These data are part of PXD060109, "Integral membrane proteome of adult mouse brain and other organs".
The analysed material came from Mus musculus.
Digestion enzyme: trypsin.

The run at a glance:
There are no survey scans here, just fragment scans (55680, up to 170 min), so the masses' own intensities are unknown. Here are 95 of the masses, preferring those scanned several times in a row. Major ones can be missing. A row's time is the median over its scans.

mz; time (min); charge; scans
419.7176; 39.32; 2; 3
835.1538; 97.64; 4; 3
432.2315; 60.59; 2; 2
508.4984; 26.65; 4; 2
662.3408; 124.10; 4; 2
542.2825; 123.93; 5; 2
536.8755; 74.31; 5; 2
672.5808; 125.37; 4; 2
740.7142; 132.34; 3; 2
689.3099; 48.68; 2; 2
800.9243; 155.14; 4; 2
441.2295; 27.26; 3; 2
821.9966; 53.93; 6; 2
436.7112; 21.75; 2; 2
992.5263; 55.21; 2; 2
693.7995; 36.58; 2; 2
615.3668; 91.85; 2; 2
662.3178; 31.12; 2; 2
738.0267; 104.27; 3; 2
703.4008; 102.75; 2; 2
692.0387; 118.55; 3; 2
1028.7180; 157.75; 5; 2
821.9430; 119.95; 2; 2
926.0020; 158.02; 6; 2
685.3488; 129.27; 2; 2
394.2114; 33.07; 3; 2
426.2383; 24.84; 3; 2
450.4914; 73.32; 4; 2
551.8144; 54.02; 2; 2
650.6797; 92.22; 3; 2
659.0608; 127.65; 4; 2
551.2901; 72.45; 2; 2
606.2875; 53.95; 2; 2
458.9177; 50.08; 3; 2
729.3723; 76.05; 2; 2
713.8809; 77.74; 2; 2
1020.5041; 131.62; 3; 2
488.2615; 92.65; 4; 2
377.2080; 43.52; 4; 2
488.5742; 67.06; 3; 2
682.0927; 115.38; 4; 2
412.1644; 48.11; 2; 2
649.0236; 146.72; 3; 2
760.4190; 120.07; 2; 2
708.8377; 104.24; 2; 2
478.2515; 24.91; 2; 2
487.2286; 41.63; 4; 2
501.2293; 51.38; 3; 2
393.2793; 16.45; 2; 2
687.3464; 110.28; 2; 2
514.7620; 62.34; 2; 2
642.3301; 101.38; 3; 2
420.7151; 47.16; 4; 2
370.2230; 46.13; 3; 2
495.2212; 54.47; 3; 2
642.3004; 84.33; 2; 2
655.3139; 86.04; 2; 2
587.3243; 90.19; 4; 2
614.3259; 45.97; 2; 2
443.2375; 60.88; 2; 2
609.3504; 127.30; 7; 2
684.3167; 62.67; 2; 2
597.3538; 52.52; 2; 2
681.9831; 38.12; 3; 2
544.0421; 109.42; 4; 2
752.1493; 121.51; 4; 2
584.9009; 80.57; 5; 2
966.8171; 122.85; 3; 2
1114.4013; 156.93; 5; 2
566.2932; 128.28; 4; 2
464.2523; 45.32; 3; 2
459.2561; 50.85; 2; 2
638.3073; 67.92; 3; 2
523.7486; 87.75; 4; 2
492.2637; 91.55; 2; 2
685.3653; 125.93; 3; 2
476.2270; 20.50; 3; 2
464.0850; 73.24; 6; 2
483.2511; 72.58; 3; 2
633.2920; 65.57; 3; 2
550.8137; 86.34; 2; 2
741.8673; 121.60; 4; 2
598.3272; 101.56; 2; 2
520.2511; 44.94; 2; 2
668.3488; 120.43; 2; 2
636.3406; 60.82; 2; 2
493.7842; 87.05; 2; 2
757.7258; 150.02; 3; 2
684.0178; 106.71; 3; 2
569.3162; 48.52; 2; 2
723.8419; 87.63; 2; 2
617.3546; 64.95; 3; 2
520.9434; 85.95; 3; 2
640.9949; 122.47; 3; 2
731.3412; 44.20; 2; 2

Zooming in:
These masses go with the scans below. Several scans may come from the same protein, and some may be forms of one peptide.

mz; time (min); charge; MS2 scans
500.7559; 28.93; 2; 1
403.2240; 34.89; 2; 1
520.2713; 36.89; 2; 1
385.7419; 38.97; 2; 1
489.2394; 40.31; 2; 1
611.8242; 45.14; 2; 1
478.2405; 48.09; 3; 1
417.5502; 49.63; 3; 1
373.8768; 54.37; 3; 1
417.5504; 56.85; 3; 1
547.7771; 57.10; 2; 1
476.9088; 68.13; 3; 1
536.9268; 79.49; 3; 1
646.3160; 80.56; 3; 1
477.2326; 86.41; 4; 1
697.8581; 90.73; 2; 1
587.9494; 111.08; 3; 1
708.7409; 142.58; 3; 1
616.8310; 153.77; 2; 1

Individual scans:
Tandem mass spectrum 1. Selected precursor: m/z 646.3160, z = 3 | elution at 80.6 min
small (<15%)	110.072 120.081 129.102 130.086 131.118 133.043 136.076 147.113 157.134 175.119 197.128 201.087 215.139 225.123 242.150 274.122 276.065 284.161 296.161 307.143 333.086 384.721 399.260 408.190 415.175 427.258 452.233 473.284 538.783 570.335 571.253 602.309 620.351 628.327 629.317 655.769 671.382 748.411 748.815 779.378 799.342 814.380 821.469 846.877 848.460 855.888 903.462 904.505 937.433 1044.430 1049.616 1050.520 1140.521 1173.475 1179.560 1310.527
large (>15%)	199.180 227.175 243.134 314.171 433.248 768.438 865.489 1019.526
Matches:
  LLLTSVHEDDSGVYTC[+57.0215]K	secure, 99%
Assigned peaks: 199.18 is a2+, 227.18 is b2+, 129.10 is y1-H2O+, 655.77 is y11++, 307.14 is y2+, 855.89 is y15++, 110.07 is immonium H, 136.08 is immonium Y, 571.25 is y4+, 799.34 is y14++, 408.19 is y3+, 147.11 is y1+, 1173.48 is y10+, 1310.53 is y11+, 130.09 is y1-NH3+, 1044.43 is y9+, 748.82 is y13++, 133.04 is immonium C(cam), 814.38 is y7+, 846.88 is y15-H2O++
Likely co-fragmented peptide: LEALPPTPGQLR (2+), giving 175.12 is y1+, 243.13 is b2+, 314.17 is b3+, 427.26 is b4+, 473.28 is y4+, 570.34 is y5+, 671.38 is y6+, 768.44 is y7+, 865.49 is y8+, 1049.62 is y10+

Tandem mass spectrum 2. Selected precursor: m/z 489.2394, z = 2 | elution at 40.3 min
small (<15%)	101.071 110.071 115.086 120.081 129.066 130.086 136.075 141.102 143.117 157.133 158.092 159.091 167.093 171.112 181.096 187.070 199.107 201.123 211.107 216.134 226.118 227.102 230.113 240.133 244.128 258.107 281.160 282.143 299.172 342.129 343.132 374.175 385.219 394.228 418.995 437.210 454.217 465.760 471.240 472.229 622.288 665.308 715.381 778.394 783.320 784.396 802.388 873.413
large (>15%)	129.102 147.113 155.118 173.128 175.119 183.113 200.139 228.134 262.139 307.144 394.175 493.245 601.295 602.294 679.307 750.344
Matches:
  NLAGEVSC[+57.0215]K	secure, 99%
Assigned peaks: 200.14 is a2+, 750.34 is y7+, 679.31 is y6+, 394.18 is y3+, 129.10 is y1-H2O+, 228.13 is b2+, 147.11 is y1+, 307.14 is y2+, 493.25 is y4+, 130.09 is y1-NH3+, 299.17 is b3+, 211.11 is b2-NH3+, 258.11 is int AGE, 282.14 is b3-NH3+, 129.07 is int AG, 101.07 is int AG-CO, 281.16 is b3-H2O+, 622.29 is y5+, 187.07 is int GE

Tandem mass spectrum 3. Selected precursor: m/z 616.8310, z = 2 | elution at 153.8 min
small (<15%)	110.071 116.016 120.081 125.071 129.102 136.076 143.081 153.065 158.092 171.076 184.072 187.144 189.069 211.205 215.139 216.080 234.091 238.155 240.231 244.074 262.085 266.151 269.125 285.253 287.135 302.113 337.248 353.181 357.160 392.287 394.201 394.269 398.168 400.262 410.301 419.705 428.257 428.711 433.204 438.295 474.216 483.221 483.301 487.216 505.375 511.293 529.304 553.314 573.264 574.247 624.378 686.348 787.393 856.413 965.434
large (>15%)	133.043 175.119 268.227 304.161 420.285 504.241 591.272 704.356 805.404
Matches:
  [+210.1984]-GC[+57.0215]TLSAEER	probable, 90%
Assigned peaks: 591.27 is y5+, 704.36 is y6+, 805.40 is y7+, 133.04 is immonium C(cam), 268.23 is b1+, 504.24 is y4+, 304.16 is y2+, 175.12 is y1+, 234.09 is int C[+57.0215]T-CO, 433.20 is y3+, 428.26 is b2+, 262.09 is int C[+57.0215]T, 965.43 is y8+, 240.23 is a1+, 511.29 is b3-H2O+, 244.07 is int C[+57.0215]T-H2O, 187.14 is int TL-CO, 287.14 is y2-NH3+, 787.39 is y7-H2O+, 529.30 is b3+, 394.20 is y7-H2O++, 573.26 is y5-H2O+, 574.25 is y5-NH3+, 686.35 is y6-H2O+, 158.09 is y1-NH3+, 474.22 is y8-H2O++, 215.14 is int TL, 400.26 is a2+, 624.38 is b4-H2O+, 483.22 is y8++, 487.22 is y4-NH3+

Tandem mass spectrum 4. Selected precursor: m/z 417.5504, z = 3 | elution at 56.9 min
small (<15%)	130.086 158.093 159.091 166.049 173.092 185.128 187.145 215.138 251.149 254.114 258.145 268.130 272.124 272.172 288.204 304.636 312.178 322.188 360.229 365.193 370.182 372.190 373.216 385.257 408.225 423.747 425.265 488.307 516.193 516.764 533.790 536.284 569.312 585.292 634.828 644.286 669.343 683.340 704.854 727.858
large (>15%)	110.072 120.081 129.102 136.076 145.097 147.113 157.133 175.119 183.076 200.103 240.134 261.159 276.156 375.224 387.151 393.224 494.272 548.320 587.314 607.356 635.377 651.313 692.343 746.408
Matches:
  [+27.9949]-KDDEKLTAFR	outside chance, 35%
Assigned peaks: 129.10 is a1+, 494.27 is y4+, 175.12 is y1+, 120.08 is immonium F, 607.36 is y5+, 393.22 is y3+, 387.15 is b3+, 644.29 is b5+, 322.19 is y2+, 254.11 is b2-H2O+, 158.09 is y1-NH3+, 370.18 is b6-H2O++, 423.75 is y7-H2O++, 516.19 is b4+, 272.12 is b2+

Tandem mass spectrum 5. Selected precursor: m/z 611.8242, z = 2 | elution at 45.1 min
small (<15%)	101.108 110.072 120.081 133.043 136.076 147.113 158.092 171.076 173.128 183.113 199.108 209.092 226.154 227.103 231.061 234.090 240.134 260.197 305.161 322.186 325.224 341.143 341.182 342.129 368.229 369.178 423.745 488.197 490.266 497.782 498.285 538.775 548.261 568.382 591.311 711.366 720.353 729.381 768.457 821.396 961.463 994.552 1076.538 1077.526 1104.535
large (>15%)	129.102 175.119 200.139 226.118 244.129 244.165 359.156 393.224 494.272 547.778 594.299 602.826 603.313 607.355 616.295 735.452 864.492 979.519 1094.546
Matches:
  KDDEKLTAFR	secure, 99%
Assigned peaks: 1094.55 is y9+, 607.36 is y5+, 979.52 is y8+, 603.31 is prec-NH3++, 494.27 is y4+, 864.49 is y7+, 735.45 is y6+, 175.12 is y1+, 547.78 is y9++, 359.16 is b3+, 226.12 is b2-H2O+, 244.13 is b2+, 616.30 is b5+, 393.22 is y3+, 227.10 is b2-NH3+, 490.27 is y8++, 488.20 is b4+, 101.11 is a1+, 711.37 is b6-H2O+, 729.38 is b6+, 120.08 is immonium F, 342.13 is b3-NH3+, 423.75 is y7-H2O++, 322.19 is y2+, 341.14 is b3-H2O+, 1077.53 is y9-NH3+, 538.78 is y9-H2O++, 305.16 is y2-NH3+, 1076.54 is y9-H2O+, 368.23 is y6++, 158.09 is y1-NH3+, 231.06 is int DD

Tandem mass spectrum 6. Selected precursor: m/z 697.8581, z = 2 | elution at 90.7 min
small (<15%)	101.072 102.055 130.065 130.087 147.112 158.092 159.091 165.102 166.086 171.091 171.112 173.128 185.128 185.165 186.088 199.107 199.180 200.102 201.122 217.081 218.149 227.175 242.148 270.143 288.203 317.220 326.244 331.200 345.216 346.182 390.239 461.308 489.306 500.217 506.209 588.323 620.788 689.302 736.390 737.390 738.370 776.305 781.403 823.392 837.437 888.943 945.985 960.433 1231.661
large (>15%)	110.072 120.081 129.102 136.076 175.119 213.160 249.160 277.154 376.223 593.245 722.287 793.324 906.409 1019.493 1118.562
Matches:
  YLVLIAESC[+57.0215]GNR	secure, 99%
Assigned peaks: 793.32 is y7+, 277.15 is b2+, 906.41 is y8+, 249.16 is a2+, 1019.49 is y9+, 136.08 is immonium Y, 376.22 is b3+, 1118.56 is y10+, 722.29 is y6+, 593.25 is y5+, 175.12 is y1+, 213.16 is int LV, 185.17 is int LV-CO, 489.31 is b4+, 158.09 is y1-NH3+, 326.24 is int LVL, 506.21 is y4+, 102.06 is immonium E, 227.18 is int LI, 199.18 is int LI-CO, 185.13 is int IA, 776.31 is y7-NH3+, 346.18 is y3+, 217.08 is int ES

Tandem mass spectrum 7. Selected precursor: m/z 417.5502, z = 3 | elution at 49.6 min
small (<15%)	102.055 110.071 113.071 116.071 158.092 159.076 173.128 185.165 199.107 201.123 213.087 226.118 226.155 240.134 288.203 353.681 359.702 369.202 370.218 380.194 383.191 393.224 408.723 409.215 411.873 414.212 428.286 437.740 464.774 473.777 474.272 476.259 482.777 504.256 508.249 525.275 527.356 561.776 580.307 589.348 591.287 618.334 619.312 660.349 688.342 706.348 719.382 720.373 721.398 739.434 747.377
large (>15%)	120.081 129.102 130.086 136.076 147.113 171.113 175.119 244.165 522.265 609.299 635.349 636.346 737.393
Relative to scan 5, this peptide measures about 27.99 Da heavier. The peaks in common include that scan's y1+ and y3+. Shifted by that mass, divided by the ion's charge: that scan's y4+ to 522.27, y5+ to 635.35, y8++ to 504.26, y9++ to 561.78.
Matches:
  KDDEKLT[+27.9949]AFR	probable, 90%
Assigned peaks: 175.12 is y1+, 522.27 is y4+, 120.08 is immonium F, 635.35 is y5+, 504.26 is y8++, 226.12 is b2-H2O+, 561.78 is y9++, 102.06 is immonium E, 393.22 is y3+, 411.87 is prec-NH3+++, 158.09 is y1-NH3+, 437.74 is y7-H2O++, 618.33 is y5-NH3+

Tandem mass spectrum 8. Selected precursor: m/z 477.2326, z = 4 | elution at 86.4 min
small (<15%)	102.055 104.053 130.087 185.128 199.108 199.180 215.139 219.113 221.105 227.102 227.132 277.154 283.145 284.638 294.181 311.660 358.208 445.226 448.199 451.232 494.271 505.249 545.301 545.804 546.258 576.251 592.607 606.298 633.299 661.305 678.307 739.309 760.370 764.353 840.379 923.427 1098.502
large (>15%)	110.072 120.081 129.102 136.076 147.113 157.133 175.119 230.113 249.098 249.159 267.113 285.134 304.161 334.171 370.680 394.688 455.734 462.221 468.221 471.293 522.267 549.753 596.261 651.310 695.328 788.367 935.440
Matches:
  LQHGC[+57.0215]VLYFHEAFER	secure, 99%
Assigned peaks: 136.08 is immonium Y, 110.07 is immonium H, 651.31 is y5+, 394.69 is y6++, 120.08 is immonium F, 788.37 is y6+, 522.27 is y4+, 175.12 is y1+, 304.16 is y2+, 935.44 is y7+, 596.26 is b5+, 549.75 is y8++, 468.22 is y7++, 249.16 is int LY-CO, 285.13 is int FH, 462.22 is b11+++, 695.33 is b6+, 606.30 is y9++, 1098.50 is y8+, 764.35 is y12++, 277.15 is int LY, 633.30 is y5-H2O+, 102.06 is immonium E, 678.31 is b6-NH3+, 448.20 is int YFH, 451.23 is y3+, 219.11 is int AF

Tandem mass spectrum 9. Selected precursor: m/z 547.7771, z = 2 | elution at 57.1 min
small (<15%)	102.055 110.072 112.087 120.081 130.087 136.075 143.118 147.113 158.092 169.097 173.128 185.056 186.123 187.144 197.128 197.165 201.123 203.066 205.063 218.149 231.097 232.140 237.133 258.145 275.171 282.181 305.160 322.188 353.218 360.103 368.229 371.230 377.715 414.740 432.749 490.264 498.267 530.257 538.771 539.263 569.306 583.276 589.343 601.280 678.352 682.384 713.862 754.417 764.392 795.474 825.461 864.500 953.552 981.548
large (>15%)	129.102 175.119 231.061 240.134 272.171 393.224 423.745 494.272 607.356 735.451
Against scan 5, this peptide measures about 128.09 Da lighter. The peaks in common include that scan's y2+, y3+, y4+, y5+, y6+, y6++, y7+ and y8++. Moved by the same mass: scan 5's b3+ to 231.06 (b2+ here), b4+ to 360.10 (b3+ here), b6+ to 601.28 (b5+ here).
Matches:
  DDEKLTAFR	secure, 99%
Assigned peaks: 607.36 is y5+, 494.27 is y4+, 175.12 is y1+, 735.45 is y6+, 240.13 is int EK-H2O, 231.06 is b2+, 393.22 is y3+, 423.75 is y7-H2O++, 368.23 is y6++, 102.06 is immonium E, 120.08 is immonium F, 203.07 is a2+, 305.16 is y2-NH3+, 432.75 is y7++, 864.50 is y7+, 490.26 is y8++, 538.77 is prec-H2O++, 601.28 is b5+, 322.19 is y2+, 158.09 is y1-NH3+, 258.15 is int EK, 583.28 is b5-H2O+, 539.26 is prec-NH3++, 589.34 is y5-H2O+, 360.10 is b3+, 112.09 is immonium R-NH3, 353.22 is int EKL-H2O, 371.23 is int EKL

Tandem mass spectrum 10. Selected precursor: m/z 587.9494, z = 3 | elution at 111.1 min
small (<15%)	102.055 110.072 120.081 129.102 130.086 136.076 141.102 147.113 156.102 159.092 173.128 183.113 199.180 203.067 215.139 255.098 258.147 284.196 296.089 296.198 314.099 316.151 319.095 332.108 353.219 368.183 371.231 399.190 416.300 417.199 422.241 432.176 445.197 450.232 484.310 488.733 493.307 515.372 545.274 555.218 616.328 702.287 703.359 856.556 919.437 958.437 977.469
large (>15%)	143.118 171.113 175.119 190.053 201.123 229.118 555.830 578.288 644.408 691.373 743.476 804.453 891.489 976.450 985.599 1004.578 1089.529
Matches:
  DLESDIIGDTSGHFQK	secure, 99%
Assigned peaks: 201.12 is a2+, 976.45 is y9+, 229.12 is b2+, 1089.53 is y10+, 129.10 is y1-H2O+, 120.08 is immonium F, 110.07 is immonium H, 316.15 is int SDI, 147.11 is y1+, 102.06 is immonium E, 703.36 is y6+, 545.27 is y10++, 488.73 is y9++, 919.44 is y8+, 616.33 is y5+, 422.24 is y3+, 445.20 is b4+, 417.20 is a4+, 958.44 is b9+, 130.09 is y1-NH3+, 258.15 is y2-NH3+
Likely co-fragmented peptide: GILSLIQSSTR (2+), giving 171.11 is b2+, 175.12 is y1+, 284.20 is b3+, 371.23 is b4+, 450.23 is y4+, 578.29 is y5+, 691.37 is y6+, 891.49 is y8+, 1004.58 is y9+

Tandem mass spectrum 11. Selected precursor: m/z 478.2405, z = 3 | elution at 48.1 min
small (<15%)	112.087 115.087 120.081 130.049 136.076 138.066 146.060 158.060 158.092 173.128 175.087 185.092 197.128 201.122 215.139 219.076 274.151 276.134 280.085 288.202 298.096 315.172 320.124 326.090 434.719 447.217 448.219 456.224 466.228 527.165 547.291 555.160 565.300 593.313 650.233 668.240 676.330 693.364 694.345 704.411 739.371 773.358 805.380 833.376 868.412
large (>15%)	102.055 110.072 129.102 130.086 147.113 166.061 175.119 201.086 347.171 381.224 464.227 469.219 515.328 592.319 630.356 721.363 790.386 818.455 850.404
Matches:
  ELRPNEEVTW[+31.9898]K	probable, 90%
Assigned peaks: 469.22 is y7++, 147.11 is y1+, 381.22 is b3-H2O+, 592.32 is b5-H2O+, 102.06 is a1+, 130.09 is y1-NH3+, 721.36 is b6-H2O+, 129.10 is y1-H2O+, 850.40 is b7-H2O+, 347.17 is y2-H2O+, 565.30 is y4+, 448.22 is y3-H2O+, 868.41 is b7+, 593.31 is b5-NH3+, 547.29 is y4-H2O+, 274.15 is y4-H2O++, 434.72 is b7++, 466.23 is y3+, 694.35 is y5+, 739.37 is b6+, 676.33 is y5-H2O+, 112.09 is immonium R-NH3, 805.38 is y6-H2O+, 215.14 is a2+

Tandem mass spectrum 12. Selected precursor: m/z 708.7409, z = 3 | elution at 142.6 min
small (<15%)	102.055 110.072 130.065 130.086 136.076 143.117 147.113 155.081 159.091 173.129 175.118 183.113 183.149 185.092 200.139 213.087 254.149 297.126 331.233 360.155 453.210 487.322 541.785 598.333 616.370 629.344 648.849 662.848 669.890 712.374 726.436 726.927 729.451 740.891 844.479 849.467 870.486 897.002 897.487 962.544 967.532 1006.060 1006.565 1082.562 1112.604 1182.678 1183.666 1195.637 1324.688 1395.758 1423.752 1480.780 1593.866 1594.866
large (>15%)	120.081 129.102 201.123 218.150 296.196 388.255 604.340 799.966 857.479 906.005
Matches:
  LSIPDFLRPLQDLEVGLAK	secure, 99%
Assigned peaks: 906.01 is y16++, 799.97 is y14++, 201.12 is b2+, 857.48 is y15++, 604.34 is y16+++, 120.08 is immonium F, 129.10 is y1-H2O+, 218.15 is y2+, 296.20 is b3-H2O+, 388.26 is y4+, 173.13 is a2+, 147.11 is y1+, 487.32 is y5+, 213.09 is int PD, 183.11 is b2-H2O+, 1006.57 is y18++ M+1, 130.09 is y1-NH3+, 729.45 is y7+, 629.34 is int PDFLR, 669.89 is y12++, 1006.06 is y18++, 726.44 is y13++, 200.14 is y2-H2O+, 1182.68 is y11+, 185.09 is int PD-CO, 331.23 is y3+, 360.16 is int PDF, 962.54 is y17++, 844.48 is y8+, 616.37 is y6+, 897.49 is b16++, 1395.76 is b12+, 897.00 is y16-H2O++, 102.06 is immonium E

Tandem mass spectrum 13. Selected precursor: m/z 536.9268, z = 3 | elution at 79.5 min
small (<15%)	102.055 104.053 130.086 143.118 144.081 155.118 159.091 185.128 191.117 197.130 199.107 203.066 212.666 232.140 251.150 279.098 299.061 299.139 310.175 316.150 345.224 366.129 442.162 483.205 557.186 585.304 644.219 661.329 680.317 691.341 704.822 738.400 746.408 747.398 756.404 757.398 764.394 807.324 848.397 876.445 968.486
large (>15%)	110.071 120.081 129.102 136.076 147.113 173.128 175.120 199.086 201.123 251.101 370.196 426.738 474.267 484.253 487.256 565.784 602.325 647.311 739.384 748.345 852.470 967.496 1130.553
Matches:
  LSDYYDIHQEIGR	secure, 99%
Assigned peaks: 136.08 is immonium Y, 739.38 is y6+, 110.07 is immonium H, 602.33 is y5+, 967.50 is y8+, 173.13 is a2+, 370.20 is y6++, 251.10 is int DY-CO, 1130.55 is y9+, 647.31 is y10++, 201.12 is b2+, 565.78 is y9++, 852.47 is y7+, 748.35 is y12++, 426.74 is y7++, 175.12 is y1+, 474.27 is y4+, 484.25 is y8++, 279.10 is int DY, 102.06 is immonium E, 366.13 is int SDY, 232.14 is y2+, 345.22 is y3+, 704.82 is y11++, 203.07 is int SD, 557.19 is int DYYD, 442.16 is int DYY, 251.15 is int IH, 316.15 is b3+, 680.32 is b11-H2O++, 585.30 is y5-NH3+

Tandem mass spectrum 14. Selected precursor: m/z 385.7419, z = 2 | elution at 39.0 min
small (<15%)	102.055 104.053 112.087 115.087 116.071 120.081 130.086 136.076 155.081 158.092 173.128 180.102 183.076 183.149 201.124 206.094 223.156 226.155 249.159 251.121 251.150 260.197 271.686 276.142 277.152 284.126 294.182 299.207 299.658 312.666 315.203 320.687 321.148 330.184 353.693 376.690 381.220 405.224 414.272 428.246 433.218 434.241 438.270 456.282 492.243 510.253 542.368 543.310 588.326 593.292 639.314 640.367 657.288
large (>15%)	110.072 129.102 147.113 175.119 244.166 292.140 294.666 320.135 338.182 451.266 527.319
Matches:
  KLDVAPK	uncertain, 60%
  VTNIVPK	outside chance, 5%
Assigned peaks for the first candidate: 129.10 is y1-H2O+, 244.17 is y2+, 147.11 is y1+, 527.32 is b5+, 130.09 is y1-NH3+, 414.27 is y4+, 226.16 is y2-H2O+, 456.28 is b4+, 315.20 is y3+, 438.27 is b4-H2O+

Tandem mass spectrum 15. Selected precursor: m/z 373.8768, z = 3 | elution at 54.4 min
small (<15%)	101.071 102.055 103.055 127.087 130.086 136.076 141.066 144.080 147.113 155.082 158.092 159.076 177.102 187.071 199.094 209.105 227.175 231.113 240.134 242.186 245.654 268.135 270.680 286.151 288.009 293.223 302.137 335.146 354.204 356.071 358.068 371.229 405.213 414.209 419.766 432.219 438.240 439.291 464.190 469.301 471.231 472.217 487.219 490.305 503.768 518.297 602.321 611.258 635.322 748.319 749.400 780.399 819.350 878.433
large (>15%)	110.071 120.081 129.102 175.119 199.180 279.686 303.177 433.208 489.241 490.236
Matches:
  LKEFLGEQR	secure, 99%
Assigned peaks: 489.24 is y4+, 120.08 is immonium F, 303.18 is y2+, 175.12 is y1+, 286.15 is y2-NH3+, 432.22 is y3+, 518.30 is b4+, 102.06 is immonium E, 371.23 is b3+, 471.23 is y4-H2O+, 242.19 is b2+, 472.22 is y4-NH3+, 749.40 is y6+, 602.32 is y5+, 159.08 is int GE-CO, 503.77 is y8++, 187.07 is int GE, 490.31 is a4+, 405.21 is int KEF, 414.21 is y3-H2O+, 101.07 is immonium Q, 354.20 is b3-NH3+, 878.43 is y7+, 158.09 is y1-NH3+
Likely co-fragmented peptide: FGPAHFEC[+57.0215]R (3+), giving 335.15 is y2+, 464.19 is y3+, 611.26 is y4+, 748.32 is y5+, 819.35 is y6+

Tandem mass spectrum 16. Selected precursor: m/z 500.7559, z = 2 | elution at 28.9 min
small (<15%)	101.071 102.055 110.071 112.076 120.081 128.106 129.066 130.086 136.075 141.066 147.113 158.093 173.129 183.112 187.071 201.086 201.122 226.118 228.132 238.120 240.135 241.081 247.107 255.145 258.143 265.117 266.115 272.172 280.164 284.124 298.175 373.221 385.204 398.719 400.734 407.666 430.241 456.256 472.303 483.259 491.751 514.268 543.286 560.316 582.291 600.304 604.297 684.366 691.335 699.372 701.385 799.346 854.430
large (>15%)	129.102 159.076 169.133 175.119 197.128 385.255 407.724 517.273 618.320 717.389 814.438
Matches:
  DAPVTSGPTR	probable, 95%
Assigned peaks: 618.32 is y6+, 169.13 is int PV-CO, 407.72 is y8++, 717.39 is y7+, 517.27 is y5+, 197.13 is int PV, 814.44 is y8+, 159.08 is a2+, 175.12 is y1+, 398.72 is y8-H2O++, 430.24 is y4+, 284.12 is b3+, 187.07 is b2+, 298.18 is int PVT, 173.13 is int VT-CO, 201.12 is int VT, 158.09 is y1-NH3+, 373.22 is y3+, 266.12 is b3-H2O+, 600.30 is y6-H2O+, 280.16 is int PVT-H2O, 491.75 is prec-H2O++, 183.11 is int VT-H2O, 699.37 is y7-H2O+

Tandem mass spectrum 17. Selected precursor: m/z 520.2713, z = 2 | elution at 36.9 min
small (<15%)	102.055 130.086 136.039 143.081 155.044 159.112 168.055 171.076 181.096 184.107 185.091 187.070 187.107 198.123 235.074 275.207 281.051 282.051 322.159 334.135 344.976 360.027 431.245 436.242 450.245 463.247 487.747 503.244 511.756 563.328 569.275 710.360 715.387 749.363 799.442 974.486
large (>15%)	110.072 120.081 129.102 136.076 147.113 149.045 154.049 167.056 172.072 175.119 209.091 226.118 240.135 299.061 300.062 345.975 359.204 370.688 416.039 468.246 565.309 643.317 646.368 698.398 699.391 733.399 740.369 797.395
Matches:
  NKSM[+15.9949]LFQR	probable, 90%
Assigned peaks: 733.40 is y6-CH4SO+, 797.40 is y6+, 175.12 is y1+, 226.12 is b2-NH3+, 646.37 is y5-CH4SO+, 120.08 is immonium F, 511.76 is prec-NH3++, 563.33 is y4+, 710.36 is y5+, 450.25 is y3+, 463.25 is y7++

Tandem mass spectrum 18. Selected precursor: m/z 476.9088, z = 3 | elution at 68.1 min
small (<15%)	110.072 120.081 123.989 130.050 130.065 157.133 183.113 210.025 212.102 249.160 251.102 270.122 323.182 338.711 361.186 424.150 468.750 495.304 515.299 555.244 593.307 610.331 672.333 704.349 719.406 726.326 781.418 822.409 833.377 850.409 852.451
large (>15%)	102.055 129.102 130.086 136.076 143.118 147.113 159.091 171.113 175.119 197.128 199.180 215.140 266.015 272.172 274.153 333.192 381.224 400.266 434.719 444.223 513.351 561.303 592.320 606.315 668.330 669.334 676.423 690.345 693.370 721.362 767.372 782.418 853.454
Relative to scan 11, the neutral mass is about 4.00 Da lighter. Shared peaks include scan 11's y1+. Shifted by that mass: that scan's y4+ to 561.30, y5+ to 690.35.
Matches:
  ELRPNEEVT[+27.9949]WK	probable, 90%
Assigned peaks: 381.22 is b3-H2O+, 444.22 is y3-H2O+, 592.32 is b5-H2O+, 102.06 is a1+, 129.10 is y1-H2O+, 159.09 is immonium W, 147.11 is y1+, 561.30 is y4+, 721.36 is b6-H2O+, 333.19 is y2+, 130.09 is y1-NH3+, 690.35 is y5+, 215.14 is a2+, 593.31 is b5-NH3+, 850.41 is b7-H2O+, 672.33 is y5-H2O+, 212.10 is int PN, 361.19 is b6-H2O++, 610.33 is b5+

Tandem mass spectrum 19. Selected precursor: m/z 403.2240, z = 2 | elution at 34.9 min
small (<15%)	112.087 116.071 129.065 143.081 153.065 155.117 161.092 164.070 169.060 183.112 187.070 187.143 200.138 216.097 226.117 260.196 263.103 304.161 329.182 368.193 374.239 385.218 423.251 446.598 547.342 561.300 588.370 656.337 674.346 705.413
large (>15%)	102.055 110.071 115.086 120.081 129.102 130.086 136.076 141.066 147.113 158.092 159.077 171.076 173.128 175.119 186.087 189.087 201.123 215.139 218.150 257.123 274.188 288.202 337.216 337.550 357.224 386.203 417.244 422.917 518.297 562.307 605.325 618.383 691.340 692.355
Matches:
  LSSTLER	secure, 99%
Assigned peaks: 175.12 is y1+, 692.36 is y6+, 605.33 is y5+, 173.13 is a2+, 201.12 is b2+, 417.24 is y3+, 102.06 is immonium E, 518.30 is y4+, 158.09 is y1-NH3+, 674.35 is y6-H2O+, 304.16 is y2+, 183.11 is b2-H2O+, 112.09 is immonium R-NH3

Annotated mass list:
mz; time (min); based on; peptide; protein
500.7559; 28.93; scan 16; DAPVTSGPTR; Speg
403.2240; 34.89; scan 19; LSSTLER; Speg
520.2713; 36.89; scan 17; NKSM[+15.9949]LFQR; Ndufb1
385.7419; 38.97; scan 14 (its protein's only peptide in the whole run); KLDVAPK (uncertain); Ryr1, if the peptide is right (rests on one peptide)
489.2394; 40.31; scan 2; NLAGEVSC[+57.0215]K; Speg
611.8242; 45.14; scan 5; KDDEKLTAFR; Ndufb1
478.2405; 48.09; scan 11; ELRPNEEVTW[+31.9898]K; Ndufb1
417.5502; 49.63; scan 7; KDDEKLT[+27.9949]AFR; Ndufb1
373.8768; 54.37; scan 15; LKEFLGEQR; Speg
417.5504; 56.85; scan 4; [+27.9949]-KDDEKLTAFR (only a guess); Ndufb1, if the peptide is right
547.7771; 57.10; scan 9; DDEKLTAFR; Ndufb1
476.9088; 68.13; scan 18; ELRPNEEVT[+27.9949]WK; Ndufb1
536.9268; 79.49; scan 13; LSDYYDIHQEIGR; Speg
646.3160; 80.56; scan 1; LLLTSVHEDDSGVYTC[+57.0215]K; Speg
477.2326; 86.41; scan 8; LQHGC[+57.0215]VLYFHEAFER; Speg
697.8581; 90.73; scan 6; YLVLIAESC[+57.0215]GNR; Speg
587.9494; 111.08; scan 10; DLESDIIGDTSGHFQK; Anxa6
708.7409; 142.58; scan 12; LSIPDFLRPLQDLEVGLAK; Speg
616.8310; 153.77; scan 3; [+210.1984]-GC[+57.0215]TLSAEER; Gnao1

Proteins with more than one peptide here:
- Scans 1, 2, 6, 8, 12, 13, 15, 16 and 19: 9 peptides of Striated muscle-specific serine/threonine-protein kinase (Speg, Q62407). These scans cover residues 1031-1047, 1190-1208, 1566-1574, 1602-1614, 1657-1671, 2460-2466, 2787-2796, 3029-3040 and 3233-3241 of its 3262 residues.
- Scans 5, 7, 9, 11, 17 and 18: 4 peptides of NADH dehydrogenase [ubiquinone] 1 beta subcomplex subunit 1 (Ndufb1, P0DN34). These scans cover residues 29-57 of its 57 residues. Scan 4 may belong here too.